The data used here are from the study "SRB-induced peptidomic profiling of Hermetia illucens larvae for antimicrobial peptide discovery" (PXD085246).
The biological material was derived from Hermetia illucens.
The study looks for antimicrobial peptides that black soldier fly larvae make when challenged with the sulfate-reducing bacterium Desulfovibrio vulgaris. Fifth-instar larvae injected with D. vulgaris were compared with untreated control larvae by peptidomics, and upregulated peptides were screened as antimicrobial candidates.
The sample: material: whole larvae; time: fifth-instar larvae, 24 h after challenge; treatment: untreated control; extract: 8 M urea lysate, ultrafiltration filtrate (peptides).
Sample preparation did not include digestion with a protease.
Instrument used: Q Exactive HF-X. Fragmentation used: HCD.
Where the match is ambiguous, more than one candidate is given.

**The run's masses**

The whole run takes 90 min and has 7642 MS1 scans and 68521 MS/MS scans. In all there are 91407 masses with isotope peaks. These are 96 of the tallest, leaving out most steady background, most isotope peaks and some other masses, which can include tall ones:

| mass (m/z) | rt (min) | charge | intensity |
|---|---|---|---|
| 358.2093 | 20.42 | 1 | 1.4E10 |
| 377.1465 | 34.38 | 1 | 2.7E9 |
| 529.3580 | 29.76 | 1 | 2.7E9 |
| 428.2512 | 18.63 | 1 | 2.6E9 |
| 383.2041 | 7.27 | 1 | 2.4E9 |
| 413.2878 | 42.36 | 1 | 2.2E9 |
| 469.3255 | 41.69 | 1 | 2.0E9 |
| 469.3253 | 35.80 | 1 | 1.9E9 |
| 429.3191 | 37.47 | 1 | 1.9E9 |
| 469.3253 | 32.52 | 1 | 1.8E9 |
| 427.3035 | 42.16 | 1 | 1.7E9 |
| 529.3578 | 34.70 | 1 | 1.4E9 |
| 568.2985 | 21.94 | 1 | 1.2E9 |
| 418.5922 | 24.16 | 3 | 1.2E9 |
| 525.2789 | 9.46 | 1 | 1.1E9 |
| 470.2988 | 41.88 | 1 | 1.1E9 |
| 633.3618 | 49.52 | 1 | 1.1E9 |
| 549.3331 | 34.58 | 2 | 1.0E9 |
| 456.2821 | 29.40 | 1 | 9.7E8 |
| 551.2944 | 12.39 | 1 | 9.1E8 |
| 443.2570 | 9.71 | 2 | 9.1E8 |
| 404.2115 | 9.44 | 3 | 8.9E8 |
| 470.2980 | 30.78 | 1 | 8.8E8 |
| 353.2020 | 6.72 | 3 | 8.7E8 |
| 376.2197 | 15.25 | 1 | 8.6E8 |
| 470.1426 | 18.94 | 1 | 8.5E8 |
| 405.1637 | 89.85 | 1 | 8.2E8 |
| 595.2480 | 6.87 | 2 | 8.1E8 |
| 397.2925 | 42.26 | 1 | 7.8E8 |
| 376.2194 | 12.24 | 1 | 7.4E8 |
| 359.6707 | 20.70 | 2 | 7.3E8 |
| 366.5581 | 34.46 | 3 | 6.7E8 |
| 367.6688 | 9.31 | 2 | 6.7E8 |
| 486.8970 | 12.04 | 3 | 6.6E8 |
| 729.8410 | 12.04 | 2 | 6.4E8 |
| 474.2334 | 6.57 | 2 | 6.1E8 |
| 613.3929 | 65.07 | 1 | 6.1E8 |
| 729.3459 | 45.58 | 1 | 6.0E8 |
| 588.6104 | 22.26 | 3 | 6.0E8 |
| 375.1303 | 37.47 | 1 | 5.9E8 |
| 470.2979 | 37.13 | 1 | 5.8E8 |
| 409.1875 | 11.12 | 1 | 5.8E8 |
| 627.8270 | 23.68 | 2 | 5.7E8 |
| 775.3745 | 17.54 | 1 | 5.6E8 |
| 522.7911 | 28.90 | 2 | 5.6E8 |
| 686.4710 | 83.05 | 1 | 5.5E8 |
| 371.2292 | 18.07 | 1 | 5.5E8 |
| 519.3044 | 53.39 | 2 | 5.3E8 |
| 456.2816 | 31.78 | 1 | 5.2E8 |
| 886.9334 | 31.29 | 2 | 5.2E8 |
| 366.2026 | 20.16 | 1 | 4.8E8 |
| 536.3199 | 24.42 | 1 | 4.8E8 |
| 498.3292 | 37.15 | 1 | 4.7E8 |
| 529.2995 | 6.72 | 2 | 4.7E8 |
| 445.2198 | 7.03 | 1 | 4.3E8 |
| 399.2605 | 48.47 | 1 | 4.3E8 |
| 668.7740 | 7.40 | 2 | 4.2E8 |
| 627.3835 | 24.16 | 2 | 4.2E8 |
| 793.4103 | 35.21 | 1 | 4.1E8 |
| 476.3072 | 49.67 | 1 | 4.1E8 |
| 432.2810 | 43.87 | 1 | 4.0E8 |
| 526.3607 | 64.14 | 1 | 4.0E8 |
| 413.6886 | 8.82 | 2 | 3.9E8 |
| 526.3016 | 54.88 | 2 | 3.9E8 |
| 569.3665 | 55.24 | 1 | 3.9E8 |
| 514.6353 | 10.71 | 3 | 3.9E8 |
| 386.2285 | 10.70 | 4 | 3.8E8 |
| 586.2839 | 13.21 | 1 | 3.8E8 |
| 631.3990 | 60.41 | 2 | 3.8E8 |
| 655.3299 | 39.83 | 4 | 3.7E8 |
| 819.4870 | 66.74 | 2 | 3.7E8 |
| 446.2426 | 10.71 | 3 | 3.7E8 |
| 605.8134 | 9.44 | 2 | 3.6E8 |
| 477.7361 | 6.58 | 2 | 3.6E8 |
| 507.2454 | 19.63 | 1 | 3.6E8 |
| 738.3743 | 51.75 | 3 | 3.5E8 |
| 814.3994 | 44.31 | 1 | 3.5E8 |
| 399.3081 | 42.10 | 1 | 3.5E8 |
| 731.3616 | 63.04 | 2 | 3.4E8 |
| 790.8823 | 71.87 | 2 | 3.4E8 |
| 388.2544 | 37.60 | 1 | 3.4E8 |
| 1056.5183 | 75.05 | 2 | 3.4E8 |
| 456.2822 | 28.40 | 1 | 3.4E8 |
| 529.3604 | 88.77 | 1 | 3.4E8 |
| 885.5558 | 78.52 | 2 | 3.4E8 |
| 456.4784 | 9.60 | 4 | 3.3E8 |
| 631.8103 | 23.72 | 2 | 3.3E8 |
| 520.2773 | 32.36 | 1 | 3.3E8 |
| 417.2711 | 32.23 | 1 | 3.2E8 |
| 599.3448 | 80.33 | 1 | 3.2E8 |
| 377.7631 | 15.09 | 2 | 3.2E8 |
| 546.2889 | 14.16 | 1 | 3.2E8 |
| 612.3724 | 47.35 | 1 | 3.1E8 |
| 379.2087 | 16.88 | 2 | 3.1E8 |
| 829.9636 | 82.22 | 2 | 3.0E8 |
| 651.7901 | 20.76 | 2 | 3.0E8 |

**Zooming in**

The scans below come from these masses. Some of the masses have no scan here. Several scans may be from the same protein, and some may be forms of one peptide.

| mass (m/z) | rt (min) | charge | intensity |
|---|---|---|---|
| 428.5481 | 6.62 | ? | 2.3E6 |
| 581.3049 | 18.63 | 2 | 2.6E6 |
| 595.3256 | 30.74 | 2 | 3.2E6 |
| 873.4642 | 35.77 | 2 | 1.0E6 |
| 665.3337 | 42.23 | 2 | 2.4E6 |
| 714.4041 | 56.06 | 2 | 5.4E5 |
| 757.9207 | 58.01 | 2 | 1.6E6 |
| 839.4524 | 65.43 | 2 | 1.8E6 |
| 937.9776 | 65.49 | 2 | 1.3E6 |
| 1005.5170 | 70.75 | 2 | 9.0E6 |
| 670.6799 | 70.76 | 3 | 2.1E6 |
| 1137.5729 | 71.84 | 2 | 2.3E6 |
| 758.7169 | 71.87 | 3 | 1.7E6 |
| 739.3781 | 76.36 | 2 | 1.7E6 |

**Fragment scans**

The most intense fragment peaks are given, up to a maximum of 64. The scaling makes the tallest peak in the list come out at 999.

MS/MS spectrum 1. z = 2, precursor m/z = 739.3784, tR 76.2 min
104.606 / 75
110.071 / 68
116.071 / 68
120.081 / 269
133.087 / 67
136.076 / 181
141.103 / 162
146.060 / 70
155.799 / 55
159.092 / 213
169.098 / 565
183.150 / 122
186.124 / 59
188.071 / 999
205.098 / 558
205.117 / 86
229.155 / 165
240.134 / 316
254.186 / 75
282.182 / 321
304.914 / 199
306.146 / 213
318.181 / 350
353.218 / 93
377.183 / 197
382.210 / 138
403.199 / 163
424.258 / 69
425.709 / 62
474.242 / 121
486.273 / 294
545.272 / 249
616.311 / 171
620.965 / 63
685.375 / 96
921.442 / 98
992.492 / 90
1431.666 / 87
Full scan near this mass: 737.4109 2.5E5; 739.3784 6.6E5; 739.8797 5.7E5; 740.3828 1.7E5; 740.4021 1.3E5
Peak assignments: y1 (205.10), y2 (318.18), y4 (486.27), b3 (306.15), b4 (377.18), b5 (474.24), b6 (545.27), b7 (616.31), b10 (921.44), b11 (992.49), internal AP-28 (141.10), internal AP (169.10), internal APA (240.13), internal PAL (282.18), internal APAL (353.22), internal PAAY (403.20), imm F (120.08), imm Y (136.08), imm W (159.09)
Interpretation: TGFAPAAYAAAPALW
Estimated confidence: 0.99
Source protein: Cuticle protein 16.5 (HERILL_LOCUS5714, A0A7R8YRH0)

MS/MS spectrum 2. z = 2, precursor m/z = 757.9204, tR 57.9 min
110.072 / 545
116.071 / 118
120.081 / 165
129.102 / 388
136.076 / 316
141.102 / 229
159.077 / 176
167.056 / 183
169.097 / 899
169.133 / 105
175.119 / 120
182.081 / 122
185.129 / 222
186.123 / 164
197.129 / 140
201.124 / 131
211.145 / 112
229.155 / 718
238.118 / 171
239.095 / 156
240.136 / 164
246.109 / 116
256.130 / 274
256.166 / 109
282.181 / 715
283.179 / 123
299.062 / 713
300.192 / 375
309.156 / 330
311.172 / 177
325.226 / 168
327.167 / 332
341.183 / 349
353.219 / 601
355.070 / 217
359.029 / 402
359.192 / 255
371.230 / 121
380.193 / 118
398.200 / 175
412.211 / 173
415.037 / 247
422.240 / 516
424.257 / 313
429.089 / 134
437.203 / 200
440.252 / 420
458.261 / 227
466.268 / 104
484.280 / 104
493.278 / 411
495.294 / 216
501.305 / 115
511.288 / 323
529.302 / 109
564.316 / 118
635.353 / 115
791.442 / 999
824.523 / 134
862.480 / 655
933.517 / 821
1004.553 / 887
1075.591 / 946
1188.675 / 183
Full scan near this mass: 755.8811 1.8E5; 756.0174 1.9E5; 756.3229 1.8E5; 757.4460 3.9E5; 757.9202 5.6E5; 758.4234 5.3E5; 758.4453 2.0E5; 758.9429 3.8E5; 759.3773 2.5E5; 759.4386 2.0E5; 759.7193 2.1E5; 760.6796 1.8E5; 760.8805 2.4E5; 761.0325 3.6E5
Peak assignments: y1 (175.12), y7 (791.44), y8 (862.48), y9 (933.52), y10 (1004.55), y11 (1075.59), y12 (1188.68), b2 (159.08), b3 (256.13), b4 (327.17), b5 (440.25), b6 (511.29), y9-18^2 (458.26), b3-18 (238.12), b4-18 (309.16), b5-18 (422.24), b6-18 (493.28), b7-18 (564.32), b8-18 (635.35), internal AP-28 (141.10), internal AP (169.10), internal AL (185.13), internal PL (211.15), internal APA (240.14), internal ALA (256.17), internal PAL (282.18), internal AAAP (311.17), internal APAL (353.22), internal PALAA (424.26), internal PALAAA (495.29), imm Y (136.08)
Interpretation: SAPALAAAAPLTYAAR
Estimated confidence: 0.99
Source protein: Cuticle protein 16.5 (HERILL_LOCUS5714, A0A7R8YRH0)

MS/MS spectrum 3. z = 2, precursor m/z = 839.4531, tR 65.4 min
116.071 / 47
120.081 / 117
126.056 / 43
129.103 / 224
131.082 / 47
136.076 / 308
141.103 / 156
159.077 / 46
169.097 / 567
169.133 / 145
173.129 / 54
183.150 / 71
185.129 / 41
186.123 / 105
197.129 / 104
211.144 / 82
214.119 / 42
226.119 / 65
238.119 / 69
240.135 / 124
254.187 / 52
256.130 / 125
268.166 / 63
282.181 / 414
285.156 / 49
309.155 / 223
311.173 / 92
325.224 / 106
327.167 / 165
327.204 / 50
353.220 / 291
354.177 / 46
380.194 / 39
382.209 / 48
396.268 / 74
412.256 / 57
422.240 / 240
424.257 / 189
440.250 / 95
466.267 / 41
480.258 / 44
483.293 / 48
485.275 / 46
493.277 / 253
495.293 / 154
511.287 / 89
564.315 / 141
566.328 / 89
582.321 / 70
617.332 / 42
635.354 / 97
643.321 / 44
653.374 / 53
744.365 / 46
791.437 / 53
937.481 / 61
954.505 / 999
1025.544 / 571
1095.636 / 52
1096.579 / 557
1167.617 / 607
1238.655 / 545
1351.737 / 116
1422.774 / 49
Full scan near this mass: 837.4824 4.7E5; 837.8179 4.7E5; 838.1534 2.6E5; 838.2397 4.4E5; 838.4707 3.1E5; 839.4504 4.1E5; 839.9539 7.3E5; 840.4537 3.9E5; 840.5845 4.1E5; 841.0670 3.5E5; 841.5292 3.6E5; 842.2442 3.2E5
Relative to scan 2, the neutral mass is about 163.07 Da heavier. Recurring here: that scan's b2, b3, b4, b5 and b6. Shifted by that mass: that scan's y7 to 954.51 (y8 here), y8 to 1025.54 (y9 here), y9 to 1096.58 (y10 here), y10 to 1167.62 (y11 here), y11 to 1238.66 (y12 here).
Peak assignments: y4 (480.26), y5 (643.32), y6 (744.37), y8 (954.51), y9 (1025.54), y10 (1096.58), y11 (1167.62), y12 (1238.66), y13 (1351.74), y14 (1422.77), b2 (159.08), b3 (256.13), b4 (327.17), b5 (440.25), b6 (511.29), b7 (582.32), y8-17 (937.48), b3-18 (238.12), b4-18 (309.16), b5-18 (422.24), b6-18 (493.28), b7-18 (564.32), b8-18 (635.35), a2 (131.08), a5 (412.26), a6 (483.29), internal AP-28 (141.10), internal AP (169.10), internal PL-28 (183.15), internal AL (185.13), internal PL (211.14), internal AAA (214.12), internal APA (240.14), internal PAL (282.18), internal AAAA (285.16), internal AAAP (311.17), internal ALAA (327.20), internal APAL (353.22), internal PALAA (424.26), internal PALAAA (495.29), internal PLTYAA (617.33), imm Y (136.08)
Interpretation: SAPALAAAAPLTYAARY
Estimated confidence: 0.99
Source protein: Cuticle protein 16.5 (HERILL_LOCUS5714, A0A7R8YRH0)

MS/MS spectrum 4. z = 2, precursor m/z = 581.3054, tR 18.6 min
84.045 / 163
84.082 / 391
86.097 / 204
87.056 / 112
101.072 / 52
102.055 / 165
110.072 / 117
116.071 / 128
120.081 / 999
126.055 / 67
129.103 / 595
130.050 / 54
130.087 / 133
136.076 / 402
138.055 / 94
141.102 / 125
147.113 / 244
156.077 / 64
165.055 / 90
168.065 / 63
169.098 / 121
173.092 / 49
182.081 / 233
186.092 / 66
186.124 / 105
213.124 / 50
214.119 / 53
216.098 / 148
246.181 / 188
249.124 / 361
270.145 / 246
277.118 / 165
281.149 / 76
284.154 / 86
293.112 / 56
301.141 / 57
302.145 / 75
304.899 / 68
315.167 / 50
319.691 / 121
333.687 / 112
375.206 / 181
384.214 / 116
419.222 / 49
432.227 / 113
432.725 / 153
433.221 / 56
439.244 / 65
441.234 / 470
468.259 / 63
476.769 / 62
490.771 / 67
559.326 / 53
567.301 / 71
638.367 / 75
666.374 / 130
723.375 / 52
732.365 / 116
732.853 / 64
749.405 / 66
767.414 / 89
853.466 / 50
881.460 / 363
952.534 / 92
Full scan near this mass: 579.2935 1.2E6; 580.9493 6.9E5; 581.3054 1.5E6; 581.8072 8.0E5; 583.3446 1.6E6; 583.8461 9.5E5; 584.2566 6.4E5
Peak assignments: y1 (182.08), y2 (281.15), y6 (723.38), b2 (169.10), b4 (439.24), b5 (567.30), b5^2 (284.15), b6 (666.37), b6^2 (333.69), b7 (767.41), b7^2 (384.21), b8 (881.46), b8^2 (441.23), b9^2 (490.77), b7-18 (749.41), b7-18^2 (375.21), b8-18^2 (432.23), b8-17^2 (432.73), a2 (141.10), a8 (853.47), internal VTN (315.17), imm Q-17 (84.05), imm N (87.06), imm Q (101.07), imm Y (136.08)
Interpretation: PANRQVTNVY
Estimated confidence: 0.99
Source protein: SCP2 domain-containing protein (HERILL_LOCUS7283, A0A7R8UPR0)

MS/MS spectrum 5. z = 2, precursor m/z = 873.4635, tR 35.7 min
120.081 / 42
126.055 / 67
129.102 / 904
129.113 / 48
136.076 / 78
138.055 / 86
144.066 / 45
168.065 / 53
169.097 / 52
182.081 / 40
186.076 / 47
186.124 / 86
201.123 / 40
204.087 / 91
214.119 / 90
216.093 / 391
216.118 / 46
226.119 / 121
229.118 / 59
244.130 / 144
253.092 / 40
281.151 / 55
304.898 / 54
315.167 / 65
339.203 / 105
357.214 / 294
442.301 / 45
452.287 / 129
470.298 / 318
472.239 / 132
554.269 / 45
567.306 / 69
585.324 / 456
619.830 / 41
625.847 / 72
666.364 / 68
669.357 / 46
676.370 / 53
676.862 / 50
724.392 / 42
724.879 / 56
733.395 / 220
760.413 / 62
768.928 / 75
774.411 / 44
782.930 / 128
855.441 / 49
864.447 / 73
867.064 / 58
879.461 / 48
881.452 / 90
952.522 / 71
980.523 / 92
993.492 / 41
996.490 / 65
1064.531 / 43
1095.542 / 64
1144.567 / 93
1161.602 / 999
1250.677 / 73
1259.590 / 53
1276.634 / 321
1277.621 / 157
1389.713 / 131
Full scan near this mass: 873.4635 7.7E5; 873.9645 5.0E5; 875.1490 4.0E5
Against scan 4, this peptide measures about 584.32 Da heavier. The peaks in common include that scan's y1 and y2. Shifted by that mass, divided by the ion's charge: that scan's b6 to 1250.68 (b11 here), b6^2 to 625.85 (b11^2 here), b7^2 to 676.37 (b12^2 here), b8^2 to 733.40 (b13^2 here), b9^2 to 782.93 (b14^2 here).
Peak assignments: y1 (182.08), y2 (281.15), y7 (879.46), y10 (1161.60), y11 (1276.63), y12 (1389.71), b2 (229.12), b3 (357.21), b4 (470.30), b5 (585.32), b11 (1250.68), b11^2 (625.85), b12^2 (676.37), b13^2 (733.40), b14^2 (782.93), y10-17 (1144.57), b3-18 (339.20), b4-18 (452.29), b13-18^2 (724.39), b13-17^2 (724.88), b14-17^2 (774.41), a2 (201.12), a4 (442.30), internal PA (169.10), internal NV-28 (186.12), internal NV (214.12), internal DK (244.13), internal VTN (315.17), internal DKID (472.24), internal PANRQV (666.36), imm R (129.11), imm Y (136.08)
Interpretation: LDKIDPANRQVTNVY
Estimated confidence: 0.99
Source protein: SCP2 domain-containing protein (HERILL_LOCUS7283, A0A7R8UPR0)

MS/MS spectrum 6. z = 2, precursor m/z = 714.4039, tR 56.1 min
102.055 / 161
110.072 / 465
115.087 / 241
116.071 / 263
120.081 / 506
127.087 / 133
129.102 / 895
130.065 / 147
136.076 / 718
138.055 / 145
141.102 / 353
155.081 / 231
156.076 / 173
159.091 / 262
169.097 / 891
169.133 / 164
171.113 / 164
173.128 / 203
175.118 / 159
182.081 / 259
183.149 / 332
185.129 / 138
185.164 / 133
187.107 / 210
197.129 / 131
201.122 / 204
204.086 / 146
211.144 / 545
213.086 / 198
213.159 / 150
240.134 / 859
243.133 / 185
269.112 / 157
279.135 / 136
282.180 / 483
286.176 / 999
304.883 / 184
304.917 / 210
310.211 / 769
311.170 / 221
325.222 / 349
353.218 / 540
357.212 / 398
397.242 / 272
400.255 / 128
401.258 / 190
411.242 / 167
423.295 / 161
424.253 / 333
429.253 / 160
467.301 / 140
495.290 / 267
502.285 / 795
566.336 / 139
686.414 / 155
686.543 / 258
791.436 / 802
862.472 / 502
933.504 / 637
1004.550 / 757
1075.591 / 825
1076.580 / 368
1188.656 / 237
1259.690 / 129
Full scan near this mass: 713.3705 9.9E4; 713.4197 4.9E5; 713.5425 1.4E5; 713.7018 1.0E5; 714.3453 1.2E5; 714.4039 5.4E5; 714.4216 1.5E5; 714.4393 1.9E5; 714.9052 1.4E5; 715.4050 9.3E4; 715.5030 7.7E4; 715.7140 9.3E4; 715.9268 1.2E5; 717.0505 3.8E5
Against scan 2, the neutral mass is about 87.03 Da lighter. Recurring here: that scan's y1, y7, y8, y9, y10, y11 and y12. Shifted by that mass: that scan's b3 to 169.10 (b2 here), b4 to 240.13 (b3 here), b5 to 353.22 (b4 here), b6 to 424.25 (b5 here).
Peak assignments: y1 (175.12), y7 (791.44), y8 (862.47), y9 (933.50), y10 (1004.55), y11 (1075.59), y12 (1188.66), y13 (1259.69), b2 (169.10), b3 (240.13), b4 (353.22), b5 (424.25), b6 (495.29), b7 (566.34), a2 (141.10), a4 (325.22), internal PAL (282.18), internal AAAP (311.17), imm Y (136.08)
Interpretation: APALAAAAPLTYAAR
Estimated confidence: 0.99
Source protein: Cuticle protein 16.5 (HERILL_LOCUS5714, A0A7R8YRH0)

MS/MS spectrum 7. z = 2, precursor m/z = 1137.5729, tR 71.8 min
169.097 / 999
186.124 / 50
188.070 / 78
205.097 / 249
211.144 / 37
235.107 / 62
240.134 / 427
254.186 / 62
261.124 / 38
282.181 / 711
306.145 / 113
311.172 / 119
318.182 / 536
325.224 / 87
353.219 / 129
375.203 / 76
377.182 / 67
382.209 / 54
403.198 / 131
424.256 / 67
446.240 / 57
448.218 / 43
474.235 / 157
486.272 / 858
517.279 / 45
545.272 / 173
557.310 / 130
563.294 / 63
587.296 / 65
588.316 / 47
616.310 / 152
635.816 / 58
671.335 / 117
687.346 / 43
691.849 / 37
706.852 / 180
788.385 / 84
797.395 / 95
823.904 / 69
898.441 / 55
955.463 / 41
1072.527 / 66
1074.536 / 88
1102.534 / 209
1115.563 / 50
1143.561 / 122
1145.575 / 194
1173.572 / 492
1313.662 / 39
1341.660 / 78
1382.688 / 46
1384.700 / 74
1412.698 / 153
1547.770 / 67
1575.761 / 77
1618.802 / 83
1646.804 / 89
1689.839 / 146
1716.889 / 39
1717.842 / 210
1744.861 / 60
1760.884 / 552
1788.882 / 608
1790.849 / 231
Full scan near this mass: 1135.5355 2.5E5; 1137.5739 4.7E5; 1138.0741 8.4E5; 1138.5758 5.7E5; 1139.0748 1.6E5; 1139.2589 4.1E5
Relative to scan 1, this peptide measures about 796.39 Da heavier. Recurring here: scan 1's y1, y2 and y4. Moved by the same mass: scan 1's b3 to 1102.53 (b10 here), b4 to 1173.57 (b11 here), b6 to 1341.66 (b13 here), b7 to 1412.70 (b14 here), b10 to 1717.84 (b17 here).
Peak assignments: y1 (205.10), y2 (318.18), y4 (486.27), y5 (557.31), b5 (563.29), b7 (797.40), b8 (898.44), b9 (955.46), b10 (1102.53), b11 (1173.57), b12^2 (635.82), b13 (1341.66), b13^2 (671.34), b14 (1412.70), b14^2 (706.85), b15 (1575.76), b15^2 (788.39), b16 (1646.80), b16^2 (823.90), b17 (1717.84), b18 (1788.88), a10 (1074.54), a11 (1145.58), a13 (1313.66), a14 (1384.70), a15 (1547.77), a16 (1618.80), a17 (1689.84), a18 (1760.88), internal AP (169.10), internal YA (235.11), internal APA (240.13), internal PAL (282.18), internal YAA (306.15), internal APAA (311.17), internal APAL (353.22), internal ATGF (377.18), internal PAAY (403.20), internal PAAYA (474.24), internal PAAYAA (545.27)
Interpretation: TYAARYATGFAPAAYAAAPALW
Estimated confidence: 0.99
Source protein: Cuticle protein 16.5 (HERILL_LOCUS5714, A0A7R8YRH0)

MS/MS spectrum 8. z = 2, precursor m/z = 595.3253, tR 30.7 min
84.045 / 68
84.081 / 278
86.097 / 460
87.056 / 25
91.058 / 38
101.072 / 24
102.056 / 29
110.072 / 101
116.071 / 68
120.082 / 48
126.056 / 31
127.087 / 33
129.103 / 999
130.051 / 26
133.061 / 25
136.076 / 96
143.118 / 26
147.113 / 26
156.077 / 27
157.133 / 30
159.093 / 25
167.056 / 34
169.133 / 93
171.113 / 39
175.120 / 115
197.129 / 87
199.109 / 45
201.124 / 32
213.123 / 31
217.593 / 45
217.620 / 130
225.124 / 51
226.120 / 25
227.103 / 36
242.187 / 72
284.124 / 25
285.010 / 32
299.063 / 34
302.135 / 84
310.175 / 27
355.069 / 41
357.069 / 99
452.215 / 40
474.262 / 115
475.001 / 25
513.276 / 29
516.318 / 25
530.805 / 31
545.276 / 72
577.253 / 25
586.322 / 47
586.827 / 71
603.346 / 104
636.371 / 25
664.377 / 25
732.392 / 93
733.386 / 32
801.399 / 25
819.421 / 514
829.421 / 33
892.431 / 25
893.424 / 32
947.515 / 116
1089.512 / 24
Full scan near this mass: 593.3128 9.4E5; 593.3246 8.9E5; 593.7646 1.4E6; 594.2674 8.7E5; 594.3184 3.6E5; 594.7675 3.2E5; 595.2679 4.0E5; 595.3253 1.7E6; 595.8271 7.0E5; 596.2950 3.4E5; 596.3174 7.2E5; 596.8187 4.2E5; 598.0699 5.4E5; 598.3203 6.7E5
Peak assignments: y1 (175.12), y4 (516.32), y5 (603.35), y6 (732.39), y7 (819.42), y8 (947.52), y8^2 (474.26), y9^2 (530.81), b1 (130.05), b2-18 (225.12), a1 (102.06), precursor-18^2 (586.32), imm E-18 (84.05), imm K-17 (84.08), imm L/I (86.10)
Interpretation: [Acetyl]-SLKSESVIER
Estimated confidence: 0.99
Source protein: SCP2 domain-containing protein (HERILL_LOCUS7283, A0A7R8UPR0)

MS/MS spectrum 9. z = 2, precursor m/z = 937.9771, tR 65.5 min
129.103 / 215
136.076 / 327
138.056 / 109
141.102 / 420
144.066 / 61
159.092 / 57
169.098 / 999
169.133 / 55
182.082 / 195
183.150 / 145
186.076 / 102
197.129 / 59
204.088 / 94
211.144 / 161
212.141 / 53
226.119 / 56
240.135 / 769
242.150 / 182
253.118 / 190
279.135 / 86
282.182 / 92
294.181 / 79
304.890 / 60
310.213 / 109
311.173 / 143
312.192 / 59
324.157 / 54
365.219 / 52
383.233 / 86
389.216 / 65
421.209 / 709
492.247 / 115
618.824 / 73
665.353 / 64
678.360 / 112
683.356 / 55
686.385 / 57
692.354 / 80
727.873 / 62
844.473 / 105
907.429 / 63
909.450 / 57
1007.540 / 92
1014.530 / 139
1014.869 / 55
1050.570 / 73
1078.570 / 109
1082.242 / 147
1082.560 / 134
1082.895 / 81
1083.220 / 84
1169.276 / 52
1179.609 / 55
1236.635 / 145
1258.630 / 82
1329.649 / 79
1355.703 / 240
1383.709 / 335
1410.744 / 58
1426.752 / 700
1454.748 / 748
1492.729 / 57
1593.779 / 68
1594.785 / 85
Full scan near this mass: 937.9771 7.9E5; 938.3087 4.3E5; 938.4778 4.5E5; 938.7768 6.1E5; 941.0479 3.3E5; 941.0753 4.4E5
Peak assignments: y1 (182.08), y2 (253.12), y3 (324.16), y4 (421.21), y5 (492.25), y12 (1258.63), y13 (1329.65), y14 (1492.73), y15 (1593.78), b2 (169.10), b3 (282.18), b4 (383.23), b8 (844.47), b9 (1007.54), b10 (1078.57), b11 (1179.61), b12 (1236.64), b12^2 (618.82), b13 (1383.71), b13^2 (692.35), b14 (1454.75), b14^2 (727.87), b4-18 (365.22), b13-18^2 (683.36), a2 (141.10), a10 (1050.57), a14 (1426.75), internal PL-28 (183.15), internal PL (211.14), internal APA (240.14), internal PLT-18 (294.18), internal APAA (311.17), internal PLT (312.19), imm Y (136.08), y15 13C (1594.79)
Interpretation: APLTYAARYATGFAPAAY
Estimated confidence: 0.99
Source protein: Cuticle protein 16.5 (HERILL_LOCUS5714, A0A7R8YRH0)

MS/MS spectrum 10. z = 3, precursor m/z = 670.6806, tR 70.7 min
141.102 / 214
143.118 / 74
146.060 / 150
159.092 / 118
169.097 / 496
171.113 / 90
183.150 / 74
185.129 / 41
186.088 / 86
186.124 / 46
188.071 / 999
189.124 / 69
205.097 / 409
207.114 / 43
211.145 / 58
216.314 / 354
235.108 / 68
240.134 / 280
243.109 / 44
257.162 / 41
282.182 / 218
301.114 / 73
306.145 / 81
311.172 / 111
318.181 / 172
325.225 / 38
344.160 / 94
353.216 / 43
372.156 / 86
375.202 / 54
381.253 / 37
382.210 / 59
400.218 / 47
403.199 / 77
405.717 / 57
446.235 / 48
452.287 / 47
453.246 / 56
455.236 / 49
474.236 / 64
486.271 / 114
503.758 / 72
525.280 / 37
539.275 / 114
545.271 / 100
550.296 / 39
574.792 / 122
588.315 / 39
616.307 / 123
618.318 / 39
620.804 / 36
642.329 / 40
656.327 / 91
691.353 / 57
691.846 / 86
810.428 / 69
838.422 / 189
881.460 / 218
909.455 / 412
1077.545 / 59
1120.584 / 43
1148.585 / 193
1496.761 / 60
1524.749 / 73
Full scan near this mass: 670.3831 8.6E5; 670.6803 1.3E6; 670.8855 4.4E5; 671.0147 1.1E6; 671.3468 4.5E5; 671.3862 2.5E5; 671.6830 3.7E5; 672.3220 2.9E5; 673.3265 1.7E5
Compared with scan 7, the neutral mass is about 264.11 Da lighter. Recurring here: scan 7's y1, y2 and y4. Moved by the same mass, divided by the ion's charge: scan 7's b9 to 691.35 (b7 here), b10 to 838.42 (b8 here), b11 to 909.46 (b9 here), b12^2 to 503.76 (b10^2 here), b13 to 1077.55 (b11 here).
Peak assignments: y1 (205.10), y2 (318.18), y4 (486.27), b7 (691.35), b8 (838.42), b9 (909.46), b9^2 (455.24), b10^2 (503.76), b11 (1077.55), b11^2 (539.28), b12 (1148.59), b12^2 (574.79), b13^2 (656.33), b14^2 (691.85), b16 (1524.75), a8 (810.43), a9 (881.46), a12 (1120.58), a16 (1496.76), internal APA (240.13), internal PAL (282.18), internal TGF (306.15), internal APAA (311.17), internal APAL (353.22), internal PAAY (403.20), internal PAAYA (474.24), internal PAAYAA (545.27), imm W (159.09)
Interpretation: AARYATGFAPAAYAAAPALW
Estimated confidence: 0.99
Source protein: Cuticle protein 16.5 (HERILL_LOCUS5714, A0A7R8YRH0)

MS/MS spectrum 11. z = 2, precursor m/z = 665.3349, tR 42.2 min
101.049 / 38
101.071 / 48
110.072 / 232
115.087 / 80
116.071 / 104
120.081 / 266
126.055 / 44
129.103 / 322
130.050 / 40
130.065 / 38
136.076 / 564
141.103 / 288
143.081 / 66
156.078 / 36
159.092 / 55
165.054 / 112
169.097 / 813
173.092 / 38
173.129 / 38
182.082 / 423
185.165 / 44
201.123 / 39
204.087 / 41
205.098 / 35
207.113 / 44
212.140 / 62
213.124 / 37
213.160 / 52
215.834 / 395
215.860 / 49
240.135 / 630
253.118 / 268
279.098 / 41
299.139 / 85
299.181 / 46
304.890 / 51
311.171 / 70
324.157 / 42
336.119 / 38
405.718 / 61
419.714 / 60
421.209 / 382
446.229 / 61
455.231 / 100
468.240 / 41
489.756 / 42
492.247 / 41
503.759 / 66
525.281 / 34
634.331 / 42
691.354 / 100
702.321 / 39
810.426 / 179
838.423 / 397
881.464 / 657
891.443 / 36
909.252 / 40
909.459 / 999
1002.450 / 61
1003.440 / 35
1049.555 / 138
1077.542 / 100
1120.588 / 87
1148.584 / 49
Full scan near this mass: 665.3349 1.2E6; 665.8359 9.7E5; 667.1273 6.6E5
Compared with scan 9, this peptide measures about 545.28 Da lighter. The peaks in common include scan 9's y1, y2, y3, y4 and y5. Shifted by that mass, divided by the ion's charge: that scan's b8 to 299.18 (b3 here), b11 to 634.33 (b6 here), b12 to 691.35 (b7 here), b13 to 838.42 (b8 here), b13^2 to 419.71 (b8^2 here).
Peak assignments: y1 (182.08), y2 (253.12), y3 (324.16), y4 (421.21), y5 (492.25), b2 (143.08), b3 (299.18), b6 (634.33), b7 (691.35), b8 (838.42), b8^2 (419.71), b9 (909.46), b9^2 (455.23), b10^2 (503.76), b11 (1077.54), b12 (1148.58), b9-18 (891.44), b9-18^2 (446.23), a2 (115.09), a8 (810.43), a9 (881.46), a11 (1049.56), a12 (1120.59), internal AP-28 (141.10), internal AP (169.10), internal AT (173.09), internal GF (205.10), internal APA (240.14), internal APAA (311.17), imm F (120.08), imm Y (136.08)
Interpretation: AARYATGFAPAAY
Estimated confidence: 0.99
Source protein: Cuticle protein 16.5 (HERILL_LOCUS5714, A0A7R8YRH0)

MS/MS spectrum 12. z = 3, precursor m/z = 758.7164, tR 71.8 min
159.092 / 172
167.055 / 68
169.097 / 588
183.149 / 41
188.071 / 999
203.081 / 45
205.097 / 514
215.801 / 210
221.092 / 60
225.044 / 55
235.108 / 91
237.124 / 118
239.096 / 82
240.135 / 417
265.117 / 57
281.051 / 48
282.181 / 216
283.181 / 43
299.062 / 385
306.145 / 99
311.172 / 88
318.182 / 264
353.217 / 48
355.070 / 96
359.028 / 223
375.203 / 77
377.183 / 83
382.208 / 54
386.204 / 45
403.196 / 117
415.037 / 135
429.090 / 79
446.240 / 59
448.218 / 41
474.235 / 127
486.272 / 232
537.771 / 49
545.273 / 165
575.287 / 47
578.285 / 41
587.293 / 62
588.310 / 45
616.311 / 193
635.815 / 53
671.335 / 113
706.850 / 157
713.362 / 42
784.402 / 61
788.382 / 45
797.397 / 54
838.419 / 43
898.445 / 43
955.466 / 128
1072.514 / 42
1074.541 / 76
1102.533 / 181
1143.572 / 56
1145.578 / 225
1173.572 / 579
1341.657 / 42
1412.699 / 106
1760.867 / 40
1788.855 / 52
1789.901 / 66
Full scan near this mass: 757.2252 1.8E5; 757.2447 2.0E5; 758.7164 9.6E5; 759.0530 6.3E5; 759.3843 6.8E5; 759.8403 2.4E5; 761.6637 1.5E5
The same neutral mass as scan 7, at another charge and at about the same time. The peaks in common include that scan's b13^2, b14, b14^2, b15^2, b18, y1, y2 and y4.
Peak assignments: y1 (205.10), y2 (318.18), y4 (486.27), b2 (265.12), b7 (797.40), b8 (898.45), b9 (955.47), b10 (1102.53), b11 (1173.57), b11^2 (587.29), b12^2 (635.82), b13 (1341.66), b13^2 (671.34), b14 (1412.70), b14^2 (706.85), b15^2 (788.38), b18 (1788.86), b11-18^2 (578.29), a2 (237.12), a10 (1074.54), a11 (1145.58), a18 (1760.87), internal APA (240.14), internal PAL (282.18), internal YAA (306.15), internal APAA (311.17), internal APAL (353.22), internal ATGF (377.18), internal PAAY (403.20), internal PAAYA (474.24), internal PAAYAA (545.27), imm W (159.09)
Interpretation: TYAARYATGFAPAAYAAAPALW
Estimated confidence: 0.99
Source protein: Cuticle protein 16.5 (HERILL_LOCUS5714, A0A7R8YRH0)

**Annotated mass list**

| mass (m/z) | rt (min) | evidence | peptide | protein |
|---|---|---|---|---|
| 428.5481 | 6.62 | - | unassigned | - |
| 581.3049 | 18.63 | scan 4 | PANRQVTNVY | SCP2 domain-containing protein (A0A7R8UPR0) |
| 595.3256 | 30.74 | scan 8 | [Acetyl]-SLKSESVIER | SCP2 domain-containing protein (A0A7R8UPR0) |
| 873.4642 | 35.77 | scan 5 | LDKIDPANRQVTNVY | SCP2 domain-containing protein (A0A7R8UPR0) |
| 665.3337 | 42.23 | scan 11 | AARYATGFAPAAY | Cuticle protein 16.5 (A0A7R8YRH0) |
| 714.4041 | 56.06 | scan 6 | APALAAAAPLTYAAR | Cuticle protein 16.5 (A0A7R8YRH0) |
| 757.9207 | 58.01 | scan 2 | SAPALAAAAPLTYAAR | Cuticle protein 16.5 (A0A7R8YRH0) |
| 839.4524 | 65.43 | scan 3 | SAPALAAAAPLTYAARY | Cuticle protein 16.5 (A0A7R8YRH0) |
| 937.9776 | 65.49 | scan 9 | APLTYAARYATGFAPAAY | Cuticle protein 16.5 (A0A7R8YRH0) |
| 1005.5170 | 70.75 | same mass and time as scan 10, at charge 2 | AARYATGFAPAAYAAAPALW | Cuticle protein 16.5 (A0A7R8YRH0) |
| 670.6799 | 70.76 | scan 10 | AARYATGFAPAAYAAAPALW | Cuticle protein 16.5 (A0A7R8YRH0) |
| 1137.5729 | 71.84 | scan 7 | TYAARYATGFAPAAYAAAPALW | Cuticle protein 16.5 (A0A7R8YRH0) |
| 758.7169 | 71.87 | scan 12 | TYAARYATGFAPAAYAAAPALW | Cuticle protein 16.5 (A0A7R8YRH0) |
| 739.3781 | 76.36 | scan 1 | TGFAPAAYAAAPALW | Cuticle protein 16.5 (A0A7R8YRH0) |

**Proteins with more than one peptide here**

- Scans 1, 2, 3, 6, 7, 9, 10, 11 and 12: 8 peptides of Cuticle protein 16.5 (HERILL_LOCUS5714, A0A7R8YRH0). These scans cover residues 103-135 of its 135 residues.
- Scans 4, 5 and 8: 3 peptides of SCP2 domain-containing protein (HERILL_LOCUS7283, A0A7R8UPR0). These scans cover residues 2-11 and 16-30 of its 109 residues.